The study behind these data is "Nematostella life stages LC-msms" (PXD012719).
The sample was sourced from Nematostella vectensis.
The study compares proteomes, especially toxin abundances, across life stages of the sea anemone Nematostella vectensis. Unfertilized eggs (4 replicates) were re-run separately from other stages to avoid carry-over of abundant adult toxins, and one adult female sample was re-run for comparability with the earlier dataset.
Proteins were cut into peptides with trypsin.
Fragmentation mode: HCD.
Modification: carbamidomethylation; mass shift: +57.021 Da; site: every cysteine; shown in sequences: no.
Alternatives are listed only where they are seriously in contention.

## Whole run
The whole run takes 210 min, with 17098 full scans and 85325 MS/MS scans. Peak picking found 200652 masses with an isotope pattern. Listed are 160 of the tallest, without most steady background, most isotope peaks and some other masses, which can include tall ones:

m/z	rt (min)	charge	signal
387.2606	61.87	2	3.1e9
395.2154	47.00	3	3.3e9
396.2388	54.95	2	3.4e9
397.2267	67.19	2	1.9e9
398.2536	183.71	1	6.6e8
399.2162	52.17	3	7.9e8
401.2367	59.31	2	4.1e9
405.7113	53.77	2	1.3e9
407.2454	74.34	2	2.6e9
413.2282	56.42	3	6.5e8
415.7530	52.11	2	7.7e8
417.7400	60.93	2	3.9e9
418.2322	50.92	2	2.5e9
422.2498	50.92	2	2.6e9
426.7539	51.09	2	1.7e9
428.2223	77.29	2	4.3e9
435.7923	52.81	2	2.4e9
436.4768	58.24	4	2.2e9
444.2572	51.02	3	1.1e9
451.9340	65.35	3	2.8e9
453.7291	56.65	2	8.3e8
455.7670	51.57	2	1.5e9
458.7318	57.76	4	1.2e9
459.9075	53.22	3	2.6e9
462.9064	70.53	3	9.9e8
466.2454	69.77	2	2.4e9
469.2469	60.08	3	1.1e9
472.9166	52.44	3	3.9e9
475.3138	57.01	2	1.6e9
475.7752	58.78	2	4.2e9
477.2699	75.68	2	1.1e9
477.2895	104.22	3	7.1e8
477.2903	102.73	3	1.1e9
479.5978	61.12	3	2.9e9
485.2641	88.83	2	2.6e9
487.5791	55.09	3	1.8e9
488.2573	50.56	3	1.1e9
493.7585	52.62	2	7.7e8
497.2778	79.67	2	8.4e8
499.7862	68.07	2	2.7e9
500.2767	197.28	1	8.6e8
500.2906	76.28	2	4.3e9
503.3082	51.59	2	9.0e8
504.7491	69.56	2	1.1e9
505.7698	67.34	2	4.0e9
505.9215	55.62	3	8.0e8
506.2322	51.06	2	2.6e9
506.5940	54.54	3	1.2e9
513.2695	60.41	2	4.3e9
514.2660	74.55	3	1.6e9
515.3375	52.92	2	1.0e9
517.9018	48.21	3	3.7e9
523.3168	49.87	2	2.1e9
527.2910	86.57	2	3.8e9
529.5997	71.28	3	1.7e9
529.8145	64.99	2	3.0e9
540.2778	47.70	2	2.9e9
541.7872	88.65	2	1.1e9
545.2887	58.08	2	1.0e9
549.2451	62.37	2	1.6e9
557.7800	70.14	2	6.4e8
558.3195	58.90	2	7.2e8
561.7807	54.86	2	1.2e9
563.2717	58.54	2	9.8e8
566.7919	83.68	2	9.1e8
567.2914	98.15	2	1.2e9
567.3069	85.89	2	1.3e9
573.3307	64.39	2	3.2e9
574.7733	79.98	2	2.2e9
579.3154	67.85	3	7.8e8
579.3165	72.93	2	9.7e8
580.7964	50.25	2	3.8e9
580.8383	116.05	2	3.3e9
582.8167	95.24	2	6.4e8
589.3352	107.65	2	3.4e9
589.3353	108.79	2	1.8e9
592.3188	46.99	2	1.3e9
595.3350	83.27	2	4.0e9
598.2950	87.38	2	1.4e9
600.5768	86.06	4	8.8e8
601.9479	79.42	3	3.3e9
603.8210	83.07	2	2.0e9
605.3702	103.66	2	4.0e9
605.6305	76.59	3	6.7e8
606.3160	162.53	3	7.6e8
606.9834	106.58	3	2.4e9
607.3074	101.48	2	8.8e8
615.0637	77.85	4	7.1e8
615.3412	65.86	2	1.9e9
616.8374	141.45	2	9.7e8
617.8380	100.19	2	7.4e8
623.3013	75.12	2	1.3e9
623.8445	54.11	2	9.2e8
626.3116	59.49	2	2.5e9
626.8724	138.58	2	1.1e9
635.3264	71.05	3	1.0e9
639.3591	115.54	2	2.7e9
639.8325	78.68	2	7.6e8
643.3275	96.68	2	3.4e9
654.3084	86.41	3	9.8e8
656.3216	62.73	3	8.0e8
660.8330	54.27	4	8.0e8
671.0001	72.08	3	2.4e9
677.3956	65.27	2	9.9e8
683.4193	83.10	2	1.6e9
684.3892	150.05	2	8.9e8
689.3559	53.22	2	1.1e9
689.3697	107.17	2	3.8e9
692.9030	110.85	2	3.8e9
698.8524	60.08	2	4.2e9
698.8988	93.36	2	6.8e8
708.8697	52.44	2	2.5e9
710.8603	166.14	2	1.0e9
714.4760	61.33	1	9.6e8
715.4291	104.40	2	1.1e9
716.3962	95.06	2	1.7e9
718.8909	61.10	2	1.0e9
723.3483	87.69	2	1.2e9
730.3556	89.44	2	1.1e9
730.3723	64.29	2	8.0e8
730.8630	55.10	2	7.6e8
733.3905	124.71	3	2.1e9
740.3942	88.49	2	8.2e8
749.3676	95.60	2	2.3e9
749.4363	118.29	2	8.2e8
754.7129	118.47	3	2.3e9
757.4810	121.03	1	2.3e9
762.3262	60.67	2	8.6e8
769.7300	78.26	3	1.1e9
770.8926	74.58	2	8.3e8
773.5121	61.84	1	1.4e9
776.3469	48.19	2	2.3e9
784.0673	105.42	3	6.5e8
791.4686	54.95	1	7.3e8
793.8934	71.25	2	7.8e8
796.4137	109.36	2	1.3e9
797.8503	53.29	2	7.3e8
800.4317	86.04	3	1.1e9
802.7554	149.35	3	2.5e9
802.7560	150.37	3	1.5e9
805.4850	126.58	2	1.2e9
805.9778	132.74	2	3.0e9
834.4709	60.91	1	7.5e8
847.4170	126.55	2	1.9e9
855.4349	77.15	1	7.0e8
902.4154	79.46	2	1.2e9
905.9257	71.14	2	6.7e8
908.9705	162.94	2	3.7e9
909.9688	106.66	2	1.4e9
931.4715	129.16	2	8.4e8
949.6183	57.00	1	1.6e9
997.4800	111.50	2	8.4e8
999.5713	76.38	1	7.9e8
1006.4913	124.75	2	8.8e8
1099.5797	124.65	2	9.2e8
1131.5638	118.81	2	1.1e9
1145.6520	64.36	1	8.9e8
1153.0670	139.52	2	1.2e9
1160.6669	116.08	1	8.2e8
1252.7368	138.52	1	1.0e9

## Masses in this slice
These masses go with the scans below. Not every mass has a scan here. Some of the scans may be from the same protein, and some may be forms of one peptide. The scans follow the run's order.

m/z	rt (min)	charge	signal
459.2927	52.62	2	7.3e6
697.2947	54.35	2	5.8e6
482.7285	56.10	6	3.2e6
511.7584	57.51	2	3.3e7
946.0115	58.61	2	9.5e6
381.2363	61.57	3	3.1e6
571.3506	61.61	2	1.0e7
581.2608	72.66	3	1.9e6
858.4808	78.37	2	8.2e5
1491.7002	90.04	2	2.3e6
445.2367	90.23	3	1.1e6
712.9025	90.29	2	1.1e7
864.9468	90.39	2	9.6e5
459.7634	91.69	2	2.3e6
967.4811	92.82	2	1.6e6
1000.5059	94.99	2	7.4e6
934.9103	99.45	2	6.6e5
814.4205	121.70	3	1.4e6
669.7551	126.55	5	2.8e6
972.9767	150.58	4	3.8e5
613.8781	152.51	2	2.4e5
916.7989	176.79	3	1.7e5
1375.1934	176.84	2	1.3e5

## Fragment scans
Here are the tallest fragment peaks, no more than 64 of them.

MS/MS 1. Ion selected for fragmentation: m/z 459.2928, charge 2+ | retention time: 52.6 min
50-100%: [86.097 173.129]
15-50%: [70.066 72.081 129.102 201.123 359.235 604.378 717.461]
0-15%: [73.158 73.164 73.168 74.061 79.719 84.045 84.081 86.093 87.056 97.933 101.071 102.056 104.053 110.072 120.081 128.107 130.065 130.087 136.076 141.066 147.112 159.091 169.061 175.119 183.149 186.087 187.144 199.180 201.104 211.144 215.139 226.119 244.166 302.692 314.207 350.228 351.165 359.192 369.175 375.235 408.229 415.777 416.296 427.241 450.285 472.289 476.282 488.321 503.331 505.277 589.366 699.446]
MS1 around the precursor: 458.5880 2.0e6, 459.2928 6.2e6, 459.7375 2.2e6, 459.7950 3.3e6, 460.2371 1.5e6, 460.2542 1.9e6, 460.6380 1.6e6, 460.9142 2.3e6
Fragment ions: 74.061 is imm(T), 84.081 is imm(K-NH3), 86.097 is imm(L/I), 129.102 is y1-H2O, 130.087 is y1-NH3, 147.112 is y1, 173.129 is a2, 187.144 is int LT-CO, 201.123 is b2, 215.139 is int LT, 302.692 is y5++, 314.207 is b3, 350.228 is y6-H2O++, 359.235 is y6++, 415.777 is y7++, 416.296 is y3, 450.285 is p-H2O++, 503.331 is y4, 604.378 is y5, 699.446 is y6-H2O, 717.461 is y6
Call: SILTSLRK, 0.99

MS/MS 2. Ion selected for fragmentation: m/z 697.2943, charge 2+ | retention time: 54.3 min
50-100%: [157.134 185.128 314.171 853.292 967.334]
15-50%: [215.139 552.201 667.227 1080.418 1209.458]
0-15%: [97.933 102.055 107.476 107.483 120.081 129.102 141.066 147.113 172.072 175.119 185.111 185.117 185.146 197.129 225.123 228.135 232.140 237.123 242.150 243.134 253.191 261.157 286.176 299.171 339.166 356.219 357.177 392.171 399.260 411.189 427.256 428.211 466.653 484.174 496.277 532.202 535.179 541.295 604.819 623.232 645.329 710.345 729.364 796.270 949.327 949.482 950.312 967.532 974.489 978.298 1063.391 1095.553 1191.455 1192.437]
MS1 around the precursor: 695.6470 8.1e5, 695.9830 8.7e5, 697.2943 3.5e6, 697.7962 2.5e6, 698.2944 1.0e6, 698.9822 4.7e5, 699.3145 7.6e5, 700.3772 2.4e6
Fragment ions: 102.055 is imm(E), 157.134 is a2, 172.072 is int NG, 175.119 is y1, 185.128 is b2, 215.139 is int LE-CO, 225.123 is int LE-H2O, 228.135 is int LN, 232.140 is y2, 243.134 is int LE, 286.176 is a3, 314.171 is b3, 339.166 is int ELN-H2O, 356.219 is int LEL, 357.177 is int ELN, 392.171 is y3, 399.260 is a4, 427.256 is b4, 484.174 is y8++, 532.202 is y9-NH3++, 535.179 is y4-NH3, 541.295 is b5, 552.201 is y4, 667.227 is y5, 796.270 is y6, 853.292 is y7, 949.327 is y8-H2O, 950.312 is y8-NH3, 967.334 is y8, 1063.391 is y9-NH3, 1080.418 is y9, 1191.455 is y10-H2O, 1192.437 is y10-NH3, 1209.458 is y10
Call: ALELNGEDCCGR, 0.99

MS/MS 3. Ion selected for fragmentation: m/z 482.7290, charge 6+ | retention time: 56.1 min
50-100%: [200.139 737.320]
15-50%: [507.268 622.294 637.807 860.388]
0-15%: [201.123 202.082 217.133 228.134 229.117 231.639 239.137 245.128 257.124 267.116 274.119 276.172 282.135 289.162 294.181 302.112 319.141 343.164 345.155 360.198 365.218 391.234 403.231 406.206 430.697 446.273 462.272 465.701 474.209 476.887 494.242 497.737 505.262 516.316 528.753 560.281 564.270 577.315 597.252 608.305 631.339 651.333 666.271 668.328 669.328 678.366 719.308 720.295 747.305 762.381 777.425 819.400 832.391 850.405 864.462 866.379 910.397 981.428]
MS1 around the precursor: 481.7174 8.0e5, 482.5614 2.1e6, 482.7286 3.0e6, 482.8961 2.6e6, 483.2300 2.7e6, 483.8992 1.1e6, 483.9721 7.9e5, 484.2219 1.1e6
Fragment ions: 245.128 is y2-H2O, 360.198 is int VYP, 507.268 is y4, 528.753 is b9++, 560.281 is b5, 622.294 is y5, 719.308 is y6-H2O, 720.295 is y6-NH3, 737.320 is y6, 832.391 is y7-H2O, 850.405 is y7, 981.428 is y8
Call: LAYPDHVYPPGSQPPQYMLDDMISR[+0.9840], 0.35

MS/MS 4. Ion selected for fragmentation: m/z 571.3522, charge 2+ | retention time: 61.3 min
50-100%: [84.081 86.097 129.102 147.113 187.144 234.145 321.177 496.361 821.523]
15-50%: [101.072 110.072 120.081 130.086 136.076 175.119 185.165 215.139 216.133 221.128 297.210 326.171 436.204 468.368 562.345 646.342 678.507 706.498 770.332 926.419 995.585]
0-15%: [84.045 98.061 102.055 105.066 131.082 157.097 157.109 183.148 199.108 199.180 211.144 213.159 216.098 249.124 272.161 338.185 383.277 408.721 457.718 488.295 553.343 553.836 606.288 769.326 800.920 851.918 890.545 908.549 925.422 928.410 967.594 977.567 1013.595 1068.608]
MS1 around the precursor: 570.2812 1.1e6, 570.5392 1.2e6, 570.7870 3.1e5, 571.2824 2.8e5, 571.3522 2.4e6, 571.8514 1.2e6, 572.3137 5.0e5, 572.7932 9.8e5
Fragment ions: 84.081 is imm(K-NH3), 86.097 is imm(L/I), 129.102 is y1-H2O, 130.086 is y1-NH3, 147.113 is y1, 183.148 is int LP-CO, 211.144 is int LP, 216.133 is y2-H2O, 234.145 is y2, 297.210 is b5++, 321.177 is y3, 326.171 is int PID, 383.277 is b3, 436.204 is y4, 468.368 is a4, 496.361 is b4, 562.345 is p-H2O++, 646.342 is y6, 678.507 is a6, 706.498 is b6, 821.523 is b7, 890.545 is b8-H2O, 908.549 is b8, 967.594 is a9, 995.585 is b9
Call: RILLPIDSSK, 0.99

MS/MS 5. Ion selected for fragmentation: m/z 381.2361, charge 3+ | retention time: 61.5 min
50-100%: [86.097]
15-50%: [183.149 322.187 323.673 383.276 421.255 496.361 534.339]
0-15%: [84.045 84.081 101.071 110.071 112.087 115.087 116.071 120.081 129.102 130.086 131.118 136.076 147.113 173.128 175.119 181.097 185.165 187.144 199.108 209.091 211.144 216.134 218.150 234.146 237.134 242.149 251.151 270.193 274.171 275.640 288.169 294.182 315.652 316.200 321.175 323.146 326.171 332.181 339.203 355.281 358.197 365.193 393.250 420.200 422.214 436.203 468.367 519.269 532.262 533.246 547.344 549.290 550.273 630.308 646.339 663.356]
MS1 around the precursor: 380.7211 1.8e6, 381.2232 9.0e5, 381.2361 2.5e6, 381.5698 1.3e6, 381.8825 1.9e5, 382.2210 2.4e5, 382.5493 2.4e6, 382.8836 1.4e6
The same neutral mass as scan 4, at another charge and at about the same time. The peaks in common include scan 4's b3, b4, y1, y2, y3, y4 and y6.
Fragment ions: 84.081 is imm(K-NH3), 86.097 is imm(L/I), 112.087 is imm(R-NH3), 129.102 is y1-H2O, 130.086 is y1-NH3, 147.113 is y1, 183.149 is int LP-CO, 211.144 is int LP, 216.134 is y2-H2O, 234.146 is y2, 270.193 is b2, 321.175 is y3, 323.673 is y6++, 326.171 is int PID, 355.281 is a3, 383.276 is b3, 436.203 is y4, 468.367 is a4, 496.361 is b4, 532.262 is y5-NH3, 549.290 is y5, 646.339 is y6
Call: RILLPIDSSK, 0.99

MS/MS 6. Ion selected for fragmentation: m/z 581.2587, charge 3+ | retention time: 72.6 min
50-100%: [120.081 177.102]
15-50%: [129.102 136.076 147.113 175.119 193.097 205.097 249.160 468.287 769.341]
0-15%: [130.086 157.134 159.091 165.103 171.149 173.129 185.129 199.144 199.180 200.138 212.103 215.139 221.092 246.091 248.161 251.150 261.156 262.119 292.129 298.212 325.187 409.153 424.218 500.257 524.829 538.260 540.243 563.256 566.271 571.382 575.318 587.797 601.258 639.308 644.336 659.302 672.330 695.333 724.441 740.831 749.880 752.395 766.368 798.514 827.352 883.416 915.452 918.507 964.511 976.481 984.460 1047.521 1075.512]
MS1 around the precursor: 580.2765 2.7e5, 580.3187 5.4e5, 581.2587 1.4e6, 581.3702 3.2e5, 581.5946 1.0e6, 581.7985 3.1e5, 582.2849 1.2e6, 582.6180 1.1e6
Fragment ions: 120.081 is imm(F), 129.102 is y1-H2O, 130.086 is y1-NH3, 136.076 is imm(Y), 147.113 is y1, 177.102 is a2, 193.097 is int GY-CO, 205.097 is b2, 221.092 is int GY, 261.156 is y2, 262.119 is b3, 292.129 is int GYA, 424.218 is y3, 566.271 is y9++, 659.302 is y11++, 740.831 is y12++, 769.341 is y13++, 883.416 is y7, 984.460 is y8
Call: GFGYADFTSKEDYNK, 0.90

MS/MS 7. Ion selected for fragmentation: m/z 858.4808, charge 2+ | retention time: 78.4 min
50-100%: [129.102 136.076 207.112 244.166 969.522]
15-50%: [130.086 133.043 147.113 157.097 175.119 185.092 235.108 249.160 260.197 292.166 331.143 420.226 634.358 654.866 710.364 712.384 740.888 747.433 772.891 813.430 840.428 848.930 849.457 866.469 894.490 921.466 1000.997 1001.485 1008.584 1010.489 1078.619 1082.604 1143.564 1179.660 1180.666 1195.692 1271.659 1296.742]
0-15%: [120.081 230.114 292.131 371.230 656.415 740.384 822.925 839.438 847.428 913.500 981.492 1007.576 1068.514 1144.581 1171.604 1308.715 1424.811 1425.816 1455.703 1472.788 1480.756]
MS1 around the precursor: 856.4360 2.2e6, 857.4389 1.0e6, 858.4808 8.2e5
Fragment ions: 129.102 is y1-H2O, 130.086 is y1-NH3, 136.076 is imm(Y), 147.113 is y1, 244.166 is y2, 292.166 is b2, 371.230 is int LGVT, 420.226 is b3, 634.358 is b5, 712.384 is y6, 747.433 is b6, 813.430 is y7, 894.490 is y8-H2O, 969.522 is y9, 1082.604 is y10, 1195.692 is y11, 1296.742 is y12, 1424.811 is y13, 1425.816 is y13 13C, 1472.788 is b13
Call: YKQTLLGVTPEELPK, 0.99

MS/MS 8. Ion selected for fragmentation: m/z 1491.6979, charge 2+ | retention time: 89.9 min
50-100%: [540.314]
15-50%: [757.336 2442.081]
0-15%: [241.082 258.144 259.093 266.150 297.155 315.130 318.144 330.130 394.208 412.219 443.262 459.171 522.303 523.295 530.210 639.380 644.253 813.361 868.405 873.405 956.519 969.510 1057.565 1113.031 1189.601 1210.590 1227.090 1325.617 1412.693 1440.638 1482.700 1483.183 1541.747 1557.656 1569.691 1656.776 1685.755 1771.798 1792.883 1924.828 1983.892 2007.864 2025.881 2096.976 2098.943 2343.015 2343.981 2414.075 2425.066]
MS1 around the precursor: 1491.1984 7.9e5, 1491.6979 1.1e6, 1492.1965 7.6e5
Fragment ions: 241.082 is int EE-H2O, 258.144 is y2-NH3, 259.093 is int EE, 266.150 is int PPA, 297.155 is int PAQ, 315.130 is int EAN, 318.144 is int PGY, 330.130 is int EAE, 394.208 is int PPAQ, 443.262 is y4, 459.171 is int LDDD, 540.314 is y5, 639.380 is y6, 868.405 is b8-H2O, 956.519 is y9, 1057.565 is y10, 1113.031 is y20++, 1412.693 is y13, 1482.700 is p-H2O++, 1483.183 is p-NH3++, 1541.747 is y14, 1656.776 is y15, 1771.798 is y16, 2096.976 is y19, 2425.066 is b22-H2O
Call: [+43.0058]-SEAEANLKPLDDDEPEETPGYVPPAQK, 0.35

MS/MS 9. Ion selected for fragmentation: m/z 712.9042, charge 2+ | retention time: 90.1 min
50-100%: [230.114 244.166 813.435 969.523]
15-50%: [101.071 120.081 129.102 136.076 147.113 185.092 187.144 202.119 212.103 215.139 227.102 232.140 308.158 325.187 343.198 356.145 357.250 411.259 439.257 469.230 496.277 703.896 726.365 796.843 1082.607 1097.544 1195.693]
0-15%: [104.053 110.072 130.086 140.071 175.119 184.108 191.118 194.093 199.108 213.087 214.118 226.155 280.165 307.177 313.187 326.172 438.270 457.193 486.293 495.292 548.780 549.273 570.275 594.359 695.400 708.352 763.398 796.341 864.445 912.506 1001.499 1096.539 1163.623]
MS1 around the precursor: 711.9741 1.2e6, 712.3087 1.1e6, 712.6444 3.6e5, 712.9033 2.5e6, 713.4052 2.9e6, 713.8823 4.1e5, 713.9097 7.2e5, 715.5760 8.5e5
Compared with scan 7, the neutral mass is about 291.15 Da lighter. The peaks in common include scan 7's y1, y2, y7, y9, y10 and y11. Moved by the same mass: scan 7's b5 to 343.198 (b3 here).
Fragment ions: 101.071 is a1, 129.102 is y1-H2O, 130.086 is y1-NH3, 147.113 is y1, 187.144 is int TL-CO, 199.108 is int TP, 202.119 is a2, 212.103 is b2-H2O, 213.087 is b2-NH3, 215.139 is int TL, 226.155 is y2-H2O, 227.102 is int PE, 230.114 is b2, 244.166 is y2, 325.187 is b3-H2O, 326.172 is b3-NH3, 343.198 is b3, 356.145 is int PEE, 357.250 is y3, 438.270 is b4-H2O, 439.257 is b4-NH3, 457.193 is int TPEE, 469.230 is int PEEL, 486.293 is y4, 495.292 is b5-H2O, 496.277 is b5-NH3, 594.359 is b6-H2O, 703.896 is p-H2O++, 813.435 is y7, 912.506 is y8, 969.523 is y9, 1082.607 is y10, 1163.623 is b11-H2O, 1195.693 is y11
Call: QTLLGVTPEELPK, 0.99

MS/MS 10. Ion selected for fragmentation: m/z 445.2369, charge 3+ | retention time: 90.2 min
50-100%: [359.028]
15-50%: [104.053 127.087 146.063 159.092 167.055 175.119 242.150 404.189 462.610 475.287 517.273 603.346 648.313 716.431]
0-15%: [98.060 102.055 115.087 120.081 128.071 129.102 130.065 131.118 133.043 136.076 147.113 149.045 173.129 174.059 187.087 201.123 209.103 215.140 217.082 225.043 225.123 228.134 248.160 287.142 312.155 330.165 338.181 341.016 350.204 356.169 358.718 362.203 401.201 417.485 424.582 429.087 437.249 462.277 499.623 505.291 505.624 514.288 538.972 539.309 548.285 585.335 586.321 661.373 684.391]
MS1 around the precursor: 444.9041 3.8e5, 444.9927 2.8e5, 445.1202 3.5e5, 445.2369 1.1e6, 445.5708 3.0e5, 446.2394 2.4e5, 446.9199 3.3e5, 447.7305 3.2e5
Fragment ions: -
Call: unidentified

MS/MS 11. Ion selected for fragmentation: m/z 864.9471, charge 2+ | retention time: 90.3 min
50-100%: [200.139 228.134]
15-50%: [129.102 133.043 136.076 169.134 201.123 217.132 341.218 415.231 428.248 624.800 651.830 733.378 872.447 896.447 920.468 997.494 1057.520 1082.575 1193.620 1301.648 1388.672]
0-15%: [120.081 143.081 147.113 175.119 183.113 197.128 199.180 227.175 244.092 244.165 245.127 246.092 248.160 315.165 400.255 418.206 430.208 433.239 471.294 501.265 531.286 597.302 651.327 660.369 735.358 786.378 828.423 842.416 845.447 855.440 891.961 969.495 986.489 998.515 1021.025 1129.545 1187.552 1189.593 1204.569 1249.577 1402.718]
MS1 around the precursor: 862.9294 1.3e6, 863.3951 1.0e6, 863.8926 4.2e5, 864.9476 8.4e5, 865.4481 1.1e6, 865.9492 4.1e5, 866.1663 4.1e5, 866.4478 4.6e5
Fragment ions: 120.081 is imm(F), 129.102 is y1-H2O, 147.113 is y1, 183.113 is int LS-H2O, 199.180 is int IL-CO, 200.139 is a2, 201.123 is int LS, 217.132 is int PF-CO, 227.175 is int IL, 228.134 is b2, 244.092 is int DQ, 245.127 is int PF, 248.160 is y2, 341.218 is b3, 400.255 is a4, 415.231 is y4-H2O, 428.248 is b4, 430.208 is int PFAN, 433.239 is y4, 651.327 is y12++, 651.830 is y12++ 13C, 660.369 is y6, 872.447 is y8, 986.489 is y9, 1057.520 is y10, 1301.648 is y12, 1388.672 is y13
Call: NILSPFANPDQVNATK, 0.99

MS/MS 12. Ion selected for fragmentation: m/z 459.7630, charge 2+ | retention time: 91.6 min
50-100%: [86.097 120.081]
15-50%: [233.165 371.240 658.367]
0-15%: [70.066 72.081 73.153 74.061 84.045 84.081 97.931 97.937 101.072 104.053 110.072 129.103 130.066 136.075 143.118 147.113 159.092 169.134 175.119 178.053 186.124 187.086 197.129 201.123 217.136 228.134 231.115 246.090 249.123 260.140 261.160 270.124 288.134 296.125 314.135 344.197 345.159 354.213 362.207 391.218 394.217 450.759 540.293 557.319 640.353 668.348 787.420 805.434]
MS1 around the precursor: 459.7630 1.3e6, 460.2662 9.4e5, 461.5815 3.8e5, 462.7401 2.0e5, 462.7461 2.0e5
Fragment ions: 70.066 is imm(P), 72.081 is imm(V), 74.061 is imm(T), 86.097 is imm(L/I), 120.081 is imm(F), 159.092 is imm(W), 169.134 is int PV-CO, 175.119 is y1, 197.129 is int PV, 233.165 is a2, 249.123 is int FT, 260.140 is int TW-CO, 261.160 is b2, 270.124 is int TW-H2O, 288.134 is int TW, 344.197 is b3-H2O, 354.213 is y3-NH3, 362.207 is b3, 371.240 is y3, 394.217 is y6-H2O++, 450.759 is p-H2O++, 540.293 is y4-NH3, 557.319 is y4, 640.353 is y5-H2O, 658.367 is y5, 787.420 is y6-H2O, 805.434 is y6
Call: LFTWPVR, 0.99

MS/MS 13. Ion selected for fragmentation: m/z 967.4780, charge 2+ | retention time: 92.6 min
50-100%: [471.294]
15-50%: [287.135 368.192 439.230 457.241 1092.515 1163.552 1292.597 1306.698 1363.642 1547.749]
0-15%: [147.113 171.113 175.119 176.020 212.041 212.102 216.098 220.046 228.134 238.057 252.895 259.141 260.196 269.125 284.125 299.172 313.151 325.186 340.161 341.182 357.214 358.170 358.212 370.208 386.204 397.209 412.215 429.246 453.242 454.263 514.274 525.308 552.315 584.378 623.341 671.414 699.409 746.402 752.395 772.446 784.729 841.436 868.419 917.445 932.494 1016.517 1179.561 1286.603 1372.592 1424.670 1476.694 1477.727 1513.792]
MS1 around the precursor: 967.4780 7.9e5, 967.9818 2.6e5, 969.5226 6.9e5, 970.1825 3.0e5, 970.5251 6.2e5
Fragment ions: 147.113 is y1, 171.113 is int AV, 212.102 is int PN, 216.098 is b3, 228.134 is int NL, 259.141 is a4, 260.196 is y2, 269.125 is b4-H2O, 287.135 is b4, 299.172 is int AGAV, 325.186 is int LPN, 357.214 is y3-NH3, 368.192 is b5-H2O, 386.204 is b5, 412.215 is int SLPN, 429.246 is a6, 439.230 is b6-H2O, 454.263 is y4-NH3, 457.241 is b6, 471.294 is y4, 552.315 is b7-H2O, 584.378 is y5, 623.341 is b8-H2O, 671.414 is y6, 752.395 is b9-H2O, 772.446 is y7, 841.436 is b10, 932.494 is y8, 1092.515 is y9, 1163.552 is y10, 1292.597 is y11, 1363.642 is y12, 1476.694 is y13, 1547.749 is y14
Call: SAGAVALAEACCTSLPNLK as its M+1 isotope, 0.90

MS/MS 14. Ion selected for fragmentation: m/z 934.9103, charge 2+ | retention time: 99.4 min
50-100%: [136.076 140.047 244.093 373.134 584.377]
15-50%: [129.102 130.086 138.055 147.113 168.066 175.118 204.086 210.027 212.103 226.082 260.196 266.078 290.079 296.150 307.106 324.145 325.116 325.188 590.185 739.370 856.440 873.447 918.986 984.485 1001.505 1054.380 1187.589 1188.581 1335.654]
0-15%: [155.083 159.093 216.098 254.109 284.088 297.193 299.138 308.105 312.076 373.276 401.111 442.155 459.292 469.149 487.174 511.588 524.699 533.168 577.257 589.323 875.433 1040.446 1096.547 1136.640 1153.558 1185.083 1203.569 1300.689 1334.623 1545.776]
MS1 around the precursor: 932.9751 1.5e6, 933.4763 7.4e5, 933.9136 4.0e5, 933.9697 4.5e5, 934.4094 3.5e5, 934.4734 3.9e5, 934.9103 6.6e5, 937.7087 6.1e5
Fragment ions: 129.102 is y1-H2O, 130.086 is y1-NH3, 147.113 is y1, 159.093 is imm(W), 216.098 is a2, 226.082 is b2-H2O, 244.093 is b2, 260.196 is y2, 325.188 is int PNL, 373.134 is b3, 373.276 is y3, 533.168 is b4, 584.377 is y5, 873.447 is y7, 984.485 is y8-NH3, 1001.505 is y8, 1187.589 is y9, 1188.581 is y9 13C
Call: NEECFWQCEPNLIK as its M+2 isotope, 0.99

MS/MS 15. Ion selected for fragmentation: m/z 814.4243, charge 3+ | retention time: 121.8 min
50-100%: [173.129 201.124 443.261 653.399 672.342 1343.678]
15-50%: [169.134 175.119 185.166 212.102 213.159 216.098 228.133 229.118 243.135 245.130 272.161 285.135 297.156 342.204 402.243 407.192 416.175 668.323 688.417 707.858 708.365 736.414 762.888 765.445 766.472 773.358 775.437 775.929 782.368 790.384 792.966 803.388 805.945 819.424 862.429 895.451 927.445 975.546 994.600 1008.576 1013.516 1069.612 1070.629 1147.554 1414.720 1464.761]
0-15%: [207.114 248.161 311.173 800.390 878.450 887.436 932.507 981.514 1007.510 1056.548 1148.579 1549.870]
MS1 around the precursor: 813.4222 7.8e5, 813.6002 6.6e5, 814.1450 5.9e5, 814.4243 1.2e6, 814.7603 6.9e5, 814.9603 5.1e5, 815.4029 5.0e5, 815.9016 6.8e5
Fragment ions: 216.098 is b2, 248.161 is y2, 311.173 is b3-H2O, 342.204 is int LDI, 668.323 is b6-NH3, 672.342 is y11++, 707.858 is y12++, 708.365 is y12++ 13C, 773.358 is y6, 782.368 is b7-H2O, 800.390 is b7, 878.450 is y15++, 895.451 is b8-H2O, 1056.548 is y18++, 1147.554 is y9, 1343.678 is y11, 1414.720 is y12
Call: QSLENLDIIAPVFNLHQMETK as its M+1 isotope, 0.90

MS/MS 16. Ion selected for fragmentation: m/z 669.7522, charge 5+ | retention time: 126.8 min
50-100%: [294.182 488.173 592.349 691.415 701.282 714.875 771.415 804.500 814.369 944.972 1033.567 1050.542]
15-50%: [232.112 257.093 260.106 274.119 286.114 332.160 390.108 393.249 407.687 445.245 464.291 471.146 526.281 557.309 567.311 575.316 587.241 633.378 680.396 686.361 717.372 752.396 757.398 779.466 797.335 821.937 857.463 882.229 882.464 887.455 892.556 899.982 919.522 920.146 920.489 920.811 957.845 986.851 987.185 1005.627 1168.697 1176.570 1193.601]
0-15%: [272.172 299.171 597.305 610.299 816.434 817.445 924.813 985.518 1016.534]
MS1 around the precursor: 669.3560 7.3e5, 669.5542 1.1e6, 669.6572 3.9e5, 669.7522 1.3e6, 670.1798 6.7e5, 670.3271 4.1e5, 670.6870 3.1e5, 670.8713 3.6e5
Fragment ions: 272.172 is y2, 526.281 is int YKPH, 714.875 is y12++, 717.372 is y6, 771.415 is b7, 816.434 is y7, 817.445 is y7 13C, 821.937 is y14++, 887.455 is y15++, 920.146 is y24+++, 944.972 is y16++, 957.845 is y25+++, 986.851 is y26+++, 987.185 is y26+++ 13C, 1050.542 is y9
Call: VVWSLADRFPGLLDMTLSYKPHVSATWPR as its M+2 isotope, 0.90

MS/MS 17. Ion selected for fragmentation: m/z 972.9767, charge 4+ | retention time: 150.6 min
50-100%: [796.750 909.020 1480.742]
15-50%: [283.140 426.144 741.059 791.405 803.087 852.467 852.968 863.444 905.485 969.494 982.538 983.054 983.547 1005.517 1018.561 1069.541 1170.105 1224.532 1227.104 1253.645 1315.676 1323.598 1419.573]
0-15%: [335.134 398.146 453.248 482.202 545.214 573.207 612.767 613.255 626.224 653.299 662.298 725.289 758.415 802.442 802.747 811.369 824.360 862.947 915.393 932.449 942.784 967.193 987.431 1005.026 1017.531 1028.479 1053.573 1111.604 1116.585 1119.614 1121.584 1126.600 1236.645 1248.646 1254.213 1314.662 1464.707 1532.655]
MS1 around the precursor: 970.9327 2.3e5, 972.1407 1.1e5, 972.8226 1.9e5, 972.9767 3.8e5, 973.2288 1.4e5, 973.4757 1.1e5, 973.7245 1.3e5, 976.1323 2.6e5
Fragment ions: 612.767 is b11++, 653.299 is b12-H2O++, 662.298 is b12++, 811.369 is b15-NH3++, 862.947 is y16++, 863.444 is y16++ 13C, 969.494 is y18++, 1005.026 is y19++, 1017.531 is y9, 1069.541 is y20++, 1116.585 is y10, 1224.532 is b11, 1227.104 is y23++, 1236.645 is y11-NH3, 1253.645 is y11, 1323.598 is b12
Call: DLGNMIHEQGEVIDSIEANVETAAVHVETANVQLDK, 0.90

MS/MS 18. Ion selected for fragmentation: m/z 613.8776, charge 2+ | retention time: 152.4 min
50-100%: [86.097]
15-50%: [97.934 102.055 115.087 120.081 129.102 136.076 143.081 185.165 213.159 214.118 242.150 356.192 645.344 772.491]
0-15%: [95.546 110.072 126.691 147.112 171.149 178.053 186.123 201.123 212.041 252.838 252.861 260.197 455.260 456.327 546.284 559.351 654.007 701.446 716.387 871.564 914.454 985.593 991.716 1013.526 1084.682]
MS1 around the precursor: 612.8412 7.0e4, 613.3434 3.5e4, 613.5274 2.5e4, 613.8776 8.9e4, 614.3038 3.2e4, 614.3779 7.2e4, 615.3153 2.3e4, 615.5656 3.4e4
Fragment ions: 86.097 is imm(L/I), 115.087 is a1, 129.102 is y1-H2O, 143.081 is b1, 147.112 is y1, 186.123 is int VN-CO, 201.123 is int SL, 214.118 is int VN, 242.150 is b2, 260.197 is y2, 356.192 is b3, 455.260 is b4, 701.446 is y7, 772.491 is y8, 871.564 is y9, 985.593 is y10, 1084.682 is y11
Call: [+43.0058]-VVNVASLAGLLK, 0.85

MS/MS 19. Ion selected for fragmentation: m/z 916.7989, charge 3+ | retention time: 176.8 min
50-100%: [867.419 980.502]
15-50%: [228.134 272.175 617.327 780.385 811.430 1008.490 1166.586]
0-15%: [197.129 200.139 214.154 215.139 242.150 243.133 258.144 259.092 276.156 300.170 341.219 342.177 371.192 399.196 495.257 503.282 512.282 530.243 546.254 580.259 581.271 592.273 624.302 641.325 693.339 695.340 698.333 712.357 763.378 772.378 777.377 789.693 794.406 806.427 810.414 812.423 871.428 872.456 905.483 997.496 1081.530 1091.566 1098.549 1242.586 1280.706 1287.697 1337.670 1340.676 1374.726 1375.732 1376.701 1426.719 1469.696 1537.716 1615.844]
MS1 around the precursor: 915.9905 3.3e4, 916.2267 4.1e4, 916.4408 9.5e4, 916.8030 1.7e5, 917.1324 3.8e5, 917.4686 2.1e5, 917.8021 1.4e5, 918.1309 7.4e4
Fragment ions: 197.129 is int TL-H2O, 200.139 is a2, 215.139 is int TL, 228.134 is b2, 242.150 is int AVA, 243.133 is int LE, 258.144 is y2-H2O, 259.092 is int EE, 272.175 is int LW-CO, 276.156 is y2, 300.170 is int LW, 342.177 is b3, 371.192 is int GLEA, 399.196 is b4, 495.257 is b5-NH3, 503.282 is y4, 512.282 is b5, 617.327 is y5, 624.302 is b6-NH3, 641.325 is b6, 695.340 is b7-NH3, 712.357 is b7, 780.385 is y6, 794.406 is b8-NH3, 811.430 is b8, 867.419 is y7, 980.502 is y8, 997.496 is b10, 1081.530 is b11-NH3, 1098.549 is b11, 1166.586 is y9, 1340.676 is b13, 1469.696 is b14
Call: NLNGLEAVADTLEELWISYNNIEK, 0.99

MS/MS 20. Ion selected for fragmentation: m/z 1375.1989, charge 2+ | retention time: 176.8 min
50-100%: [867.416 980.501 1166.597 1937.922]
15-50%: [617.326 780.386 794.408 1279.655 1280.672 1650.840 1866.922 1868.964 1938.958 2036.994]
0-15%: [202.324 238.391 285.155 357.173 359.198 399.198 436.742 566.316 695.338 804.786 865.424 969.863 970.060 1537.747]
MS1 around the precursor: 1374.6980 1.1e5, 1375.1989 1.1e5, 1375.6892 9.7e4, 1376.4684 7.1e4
Fragment ions: 285.155 is int LNG, 357.173 is int NIE, 399.198 is b4, 617.326 is y5, 695.338 is b7-NH3, 780.386 is y6, 794.408 is b8-NH3, 865.424 is b9-NH3, 867.416 is y7, 980.501 is y8, 1166.597 is y9, 1279.655 is y10, 1537.747 is y12, 1650.840 is y13, 1866.922 is y15, 1937.922 is y16, 2036.994 is y17
Call: NLNGLEAVADTLEELWISYNNIEK as its M+1 isotope, 0.98

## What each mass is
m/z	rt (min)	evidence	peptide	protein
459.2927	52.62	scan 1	SILTSLRK	UBC core domain-containing protein (A7T0T9)
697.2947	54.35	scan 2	ALELNGEDCCGR	Serine/arginine-rich splicing factor 2 (A7SCR4)
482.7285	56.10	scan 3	LAYPDHVYPPGSQPPQYMLDDMISR[+0.9840] (only a guess)	Uncharacterized protein (A7SVQ6), if the peptide is right
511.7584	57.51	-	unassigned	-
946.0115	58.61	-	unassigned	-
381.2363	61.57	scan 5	RILLPIDSSK	UspA domain-containing protein (A7RRQ2)
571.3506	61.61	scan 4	RILLPIDSSK	UspA domain-containing protein (A7RRQ2)
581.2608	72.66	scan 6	GFGYADFTSKEDYNK	Serine/arginine-rich splicing factor 2 (A7SCR4)
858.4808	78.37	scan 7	YKQTLLGVTPEELPK	Rho GDP-dissociation inhibitor 3 (A7SHH6)
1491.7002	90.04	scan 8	[+43.0058]-SEAEANLKPLDDDEPEETPGYVPPAQK (only a guess)	Rho GDP-dissociation inhibitor 3 (A7SHH6), if the peptide is right
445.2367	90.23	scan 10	unassigned	-
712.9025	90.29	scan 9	QTLLGVTPEELPK	Rho GDP-dissociation inhibitor 3 (A7SHH6)
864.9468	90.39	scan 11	NILSPFANPDQVNATK	Large ribosomal subunit protein mL37 (A7SD45)
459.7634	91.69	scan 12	LFTWPVR	Autophagy-related protein 27 (A7SPR6)
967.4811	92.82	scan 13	SAGAVALAEACCTSLPNLK as its M+1 isotope	Ran GTPase-activating protein 1 (A7SXB3)
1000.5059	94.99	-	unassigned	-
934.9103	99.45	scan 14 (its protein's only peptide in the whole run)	NEECFWQCEPNLIK as its M+2 isotope	Folate receptor-like domain-containing protein (A7REX3) (rests on one peptide)
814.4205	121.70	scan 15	QSLENLDIIAPVFNLHQMETK as its M+1 isotope	Large ribosomal subunit protein mL37 (A7SD45)
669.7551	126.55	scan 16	VVWSLADRFPGLLDMTLSYKPHVSATWPR as its M+2 isotope	Large ribosomal subunit protein mL37 (A7SD45)
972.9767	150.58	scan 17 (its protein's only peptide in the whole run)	DLGNMIHEQGEVIDSIEANVETAAVHVETANVQLDK	t-SNARE coiled-coil homology domain-containing protein (A7RV68) (rests on one peptide)
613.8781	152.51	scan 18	[+43.0058]-VVNVASLAGLLK	carbonyl reductase (NADPH) (A7RGK5)
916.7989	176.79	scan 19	NLNGLEAVADTLEELWISYNNIEK	Dynein axonemal light chain 1 (A7RP35)
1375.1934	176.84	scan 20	NLNGLEAVADTLEELWISYNNIEK as its M+1 isotope	Dynein axonemal light chain 1 (A7RP35)

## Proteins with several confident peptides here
- Scans 2 and 6: 2 peptides of Serine/arginine-rich splicing factor 2 (NEMVEDRAFT_v1g244349, A7SCR4). These scans cover residues 408-434 of its 607 residues.
- Scans 7 and 9: 2 peptides of Rho GDP-dissociation inhibitor 3 (NEMVEDRAFT_v1g170702, A7SHH6). These scans cover residues 46-60 of its 204 residues. Scan 8 may belong here too.
- Scans 11, 15 and 16: 3 peptides of Large ribosomal subunit protein mL37 (NEMVEDRAFT_v1g237130, A7SD45). These scans cover residues 123-151, 170-185 and 187-207 of its 362 residues.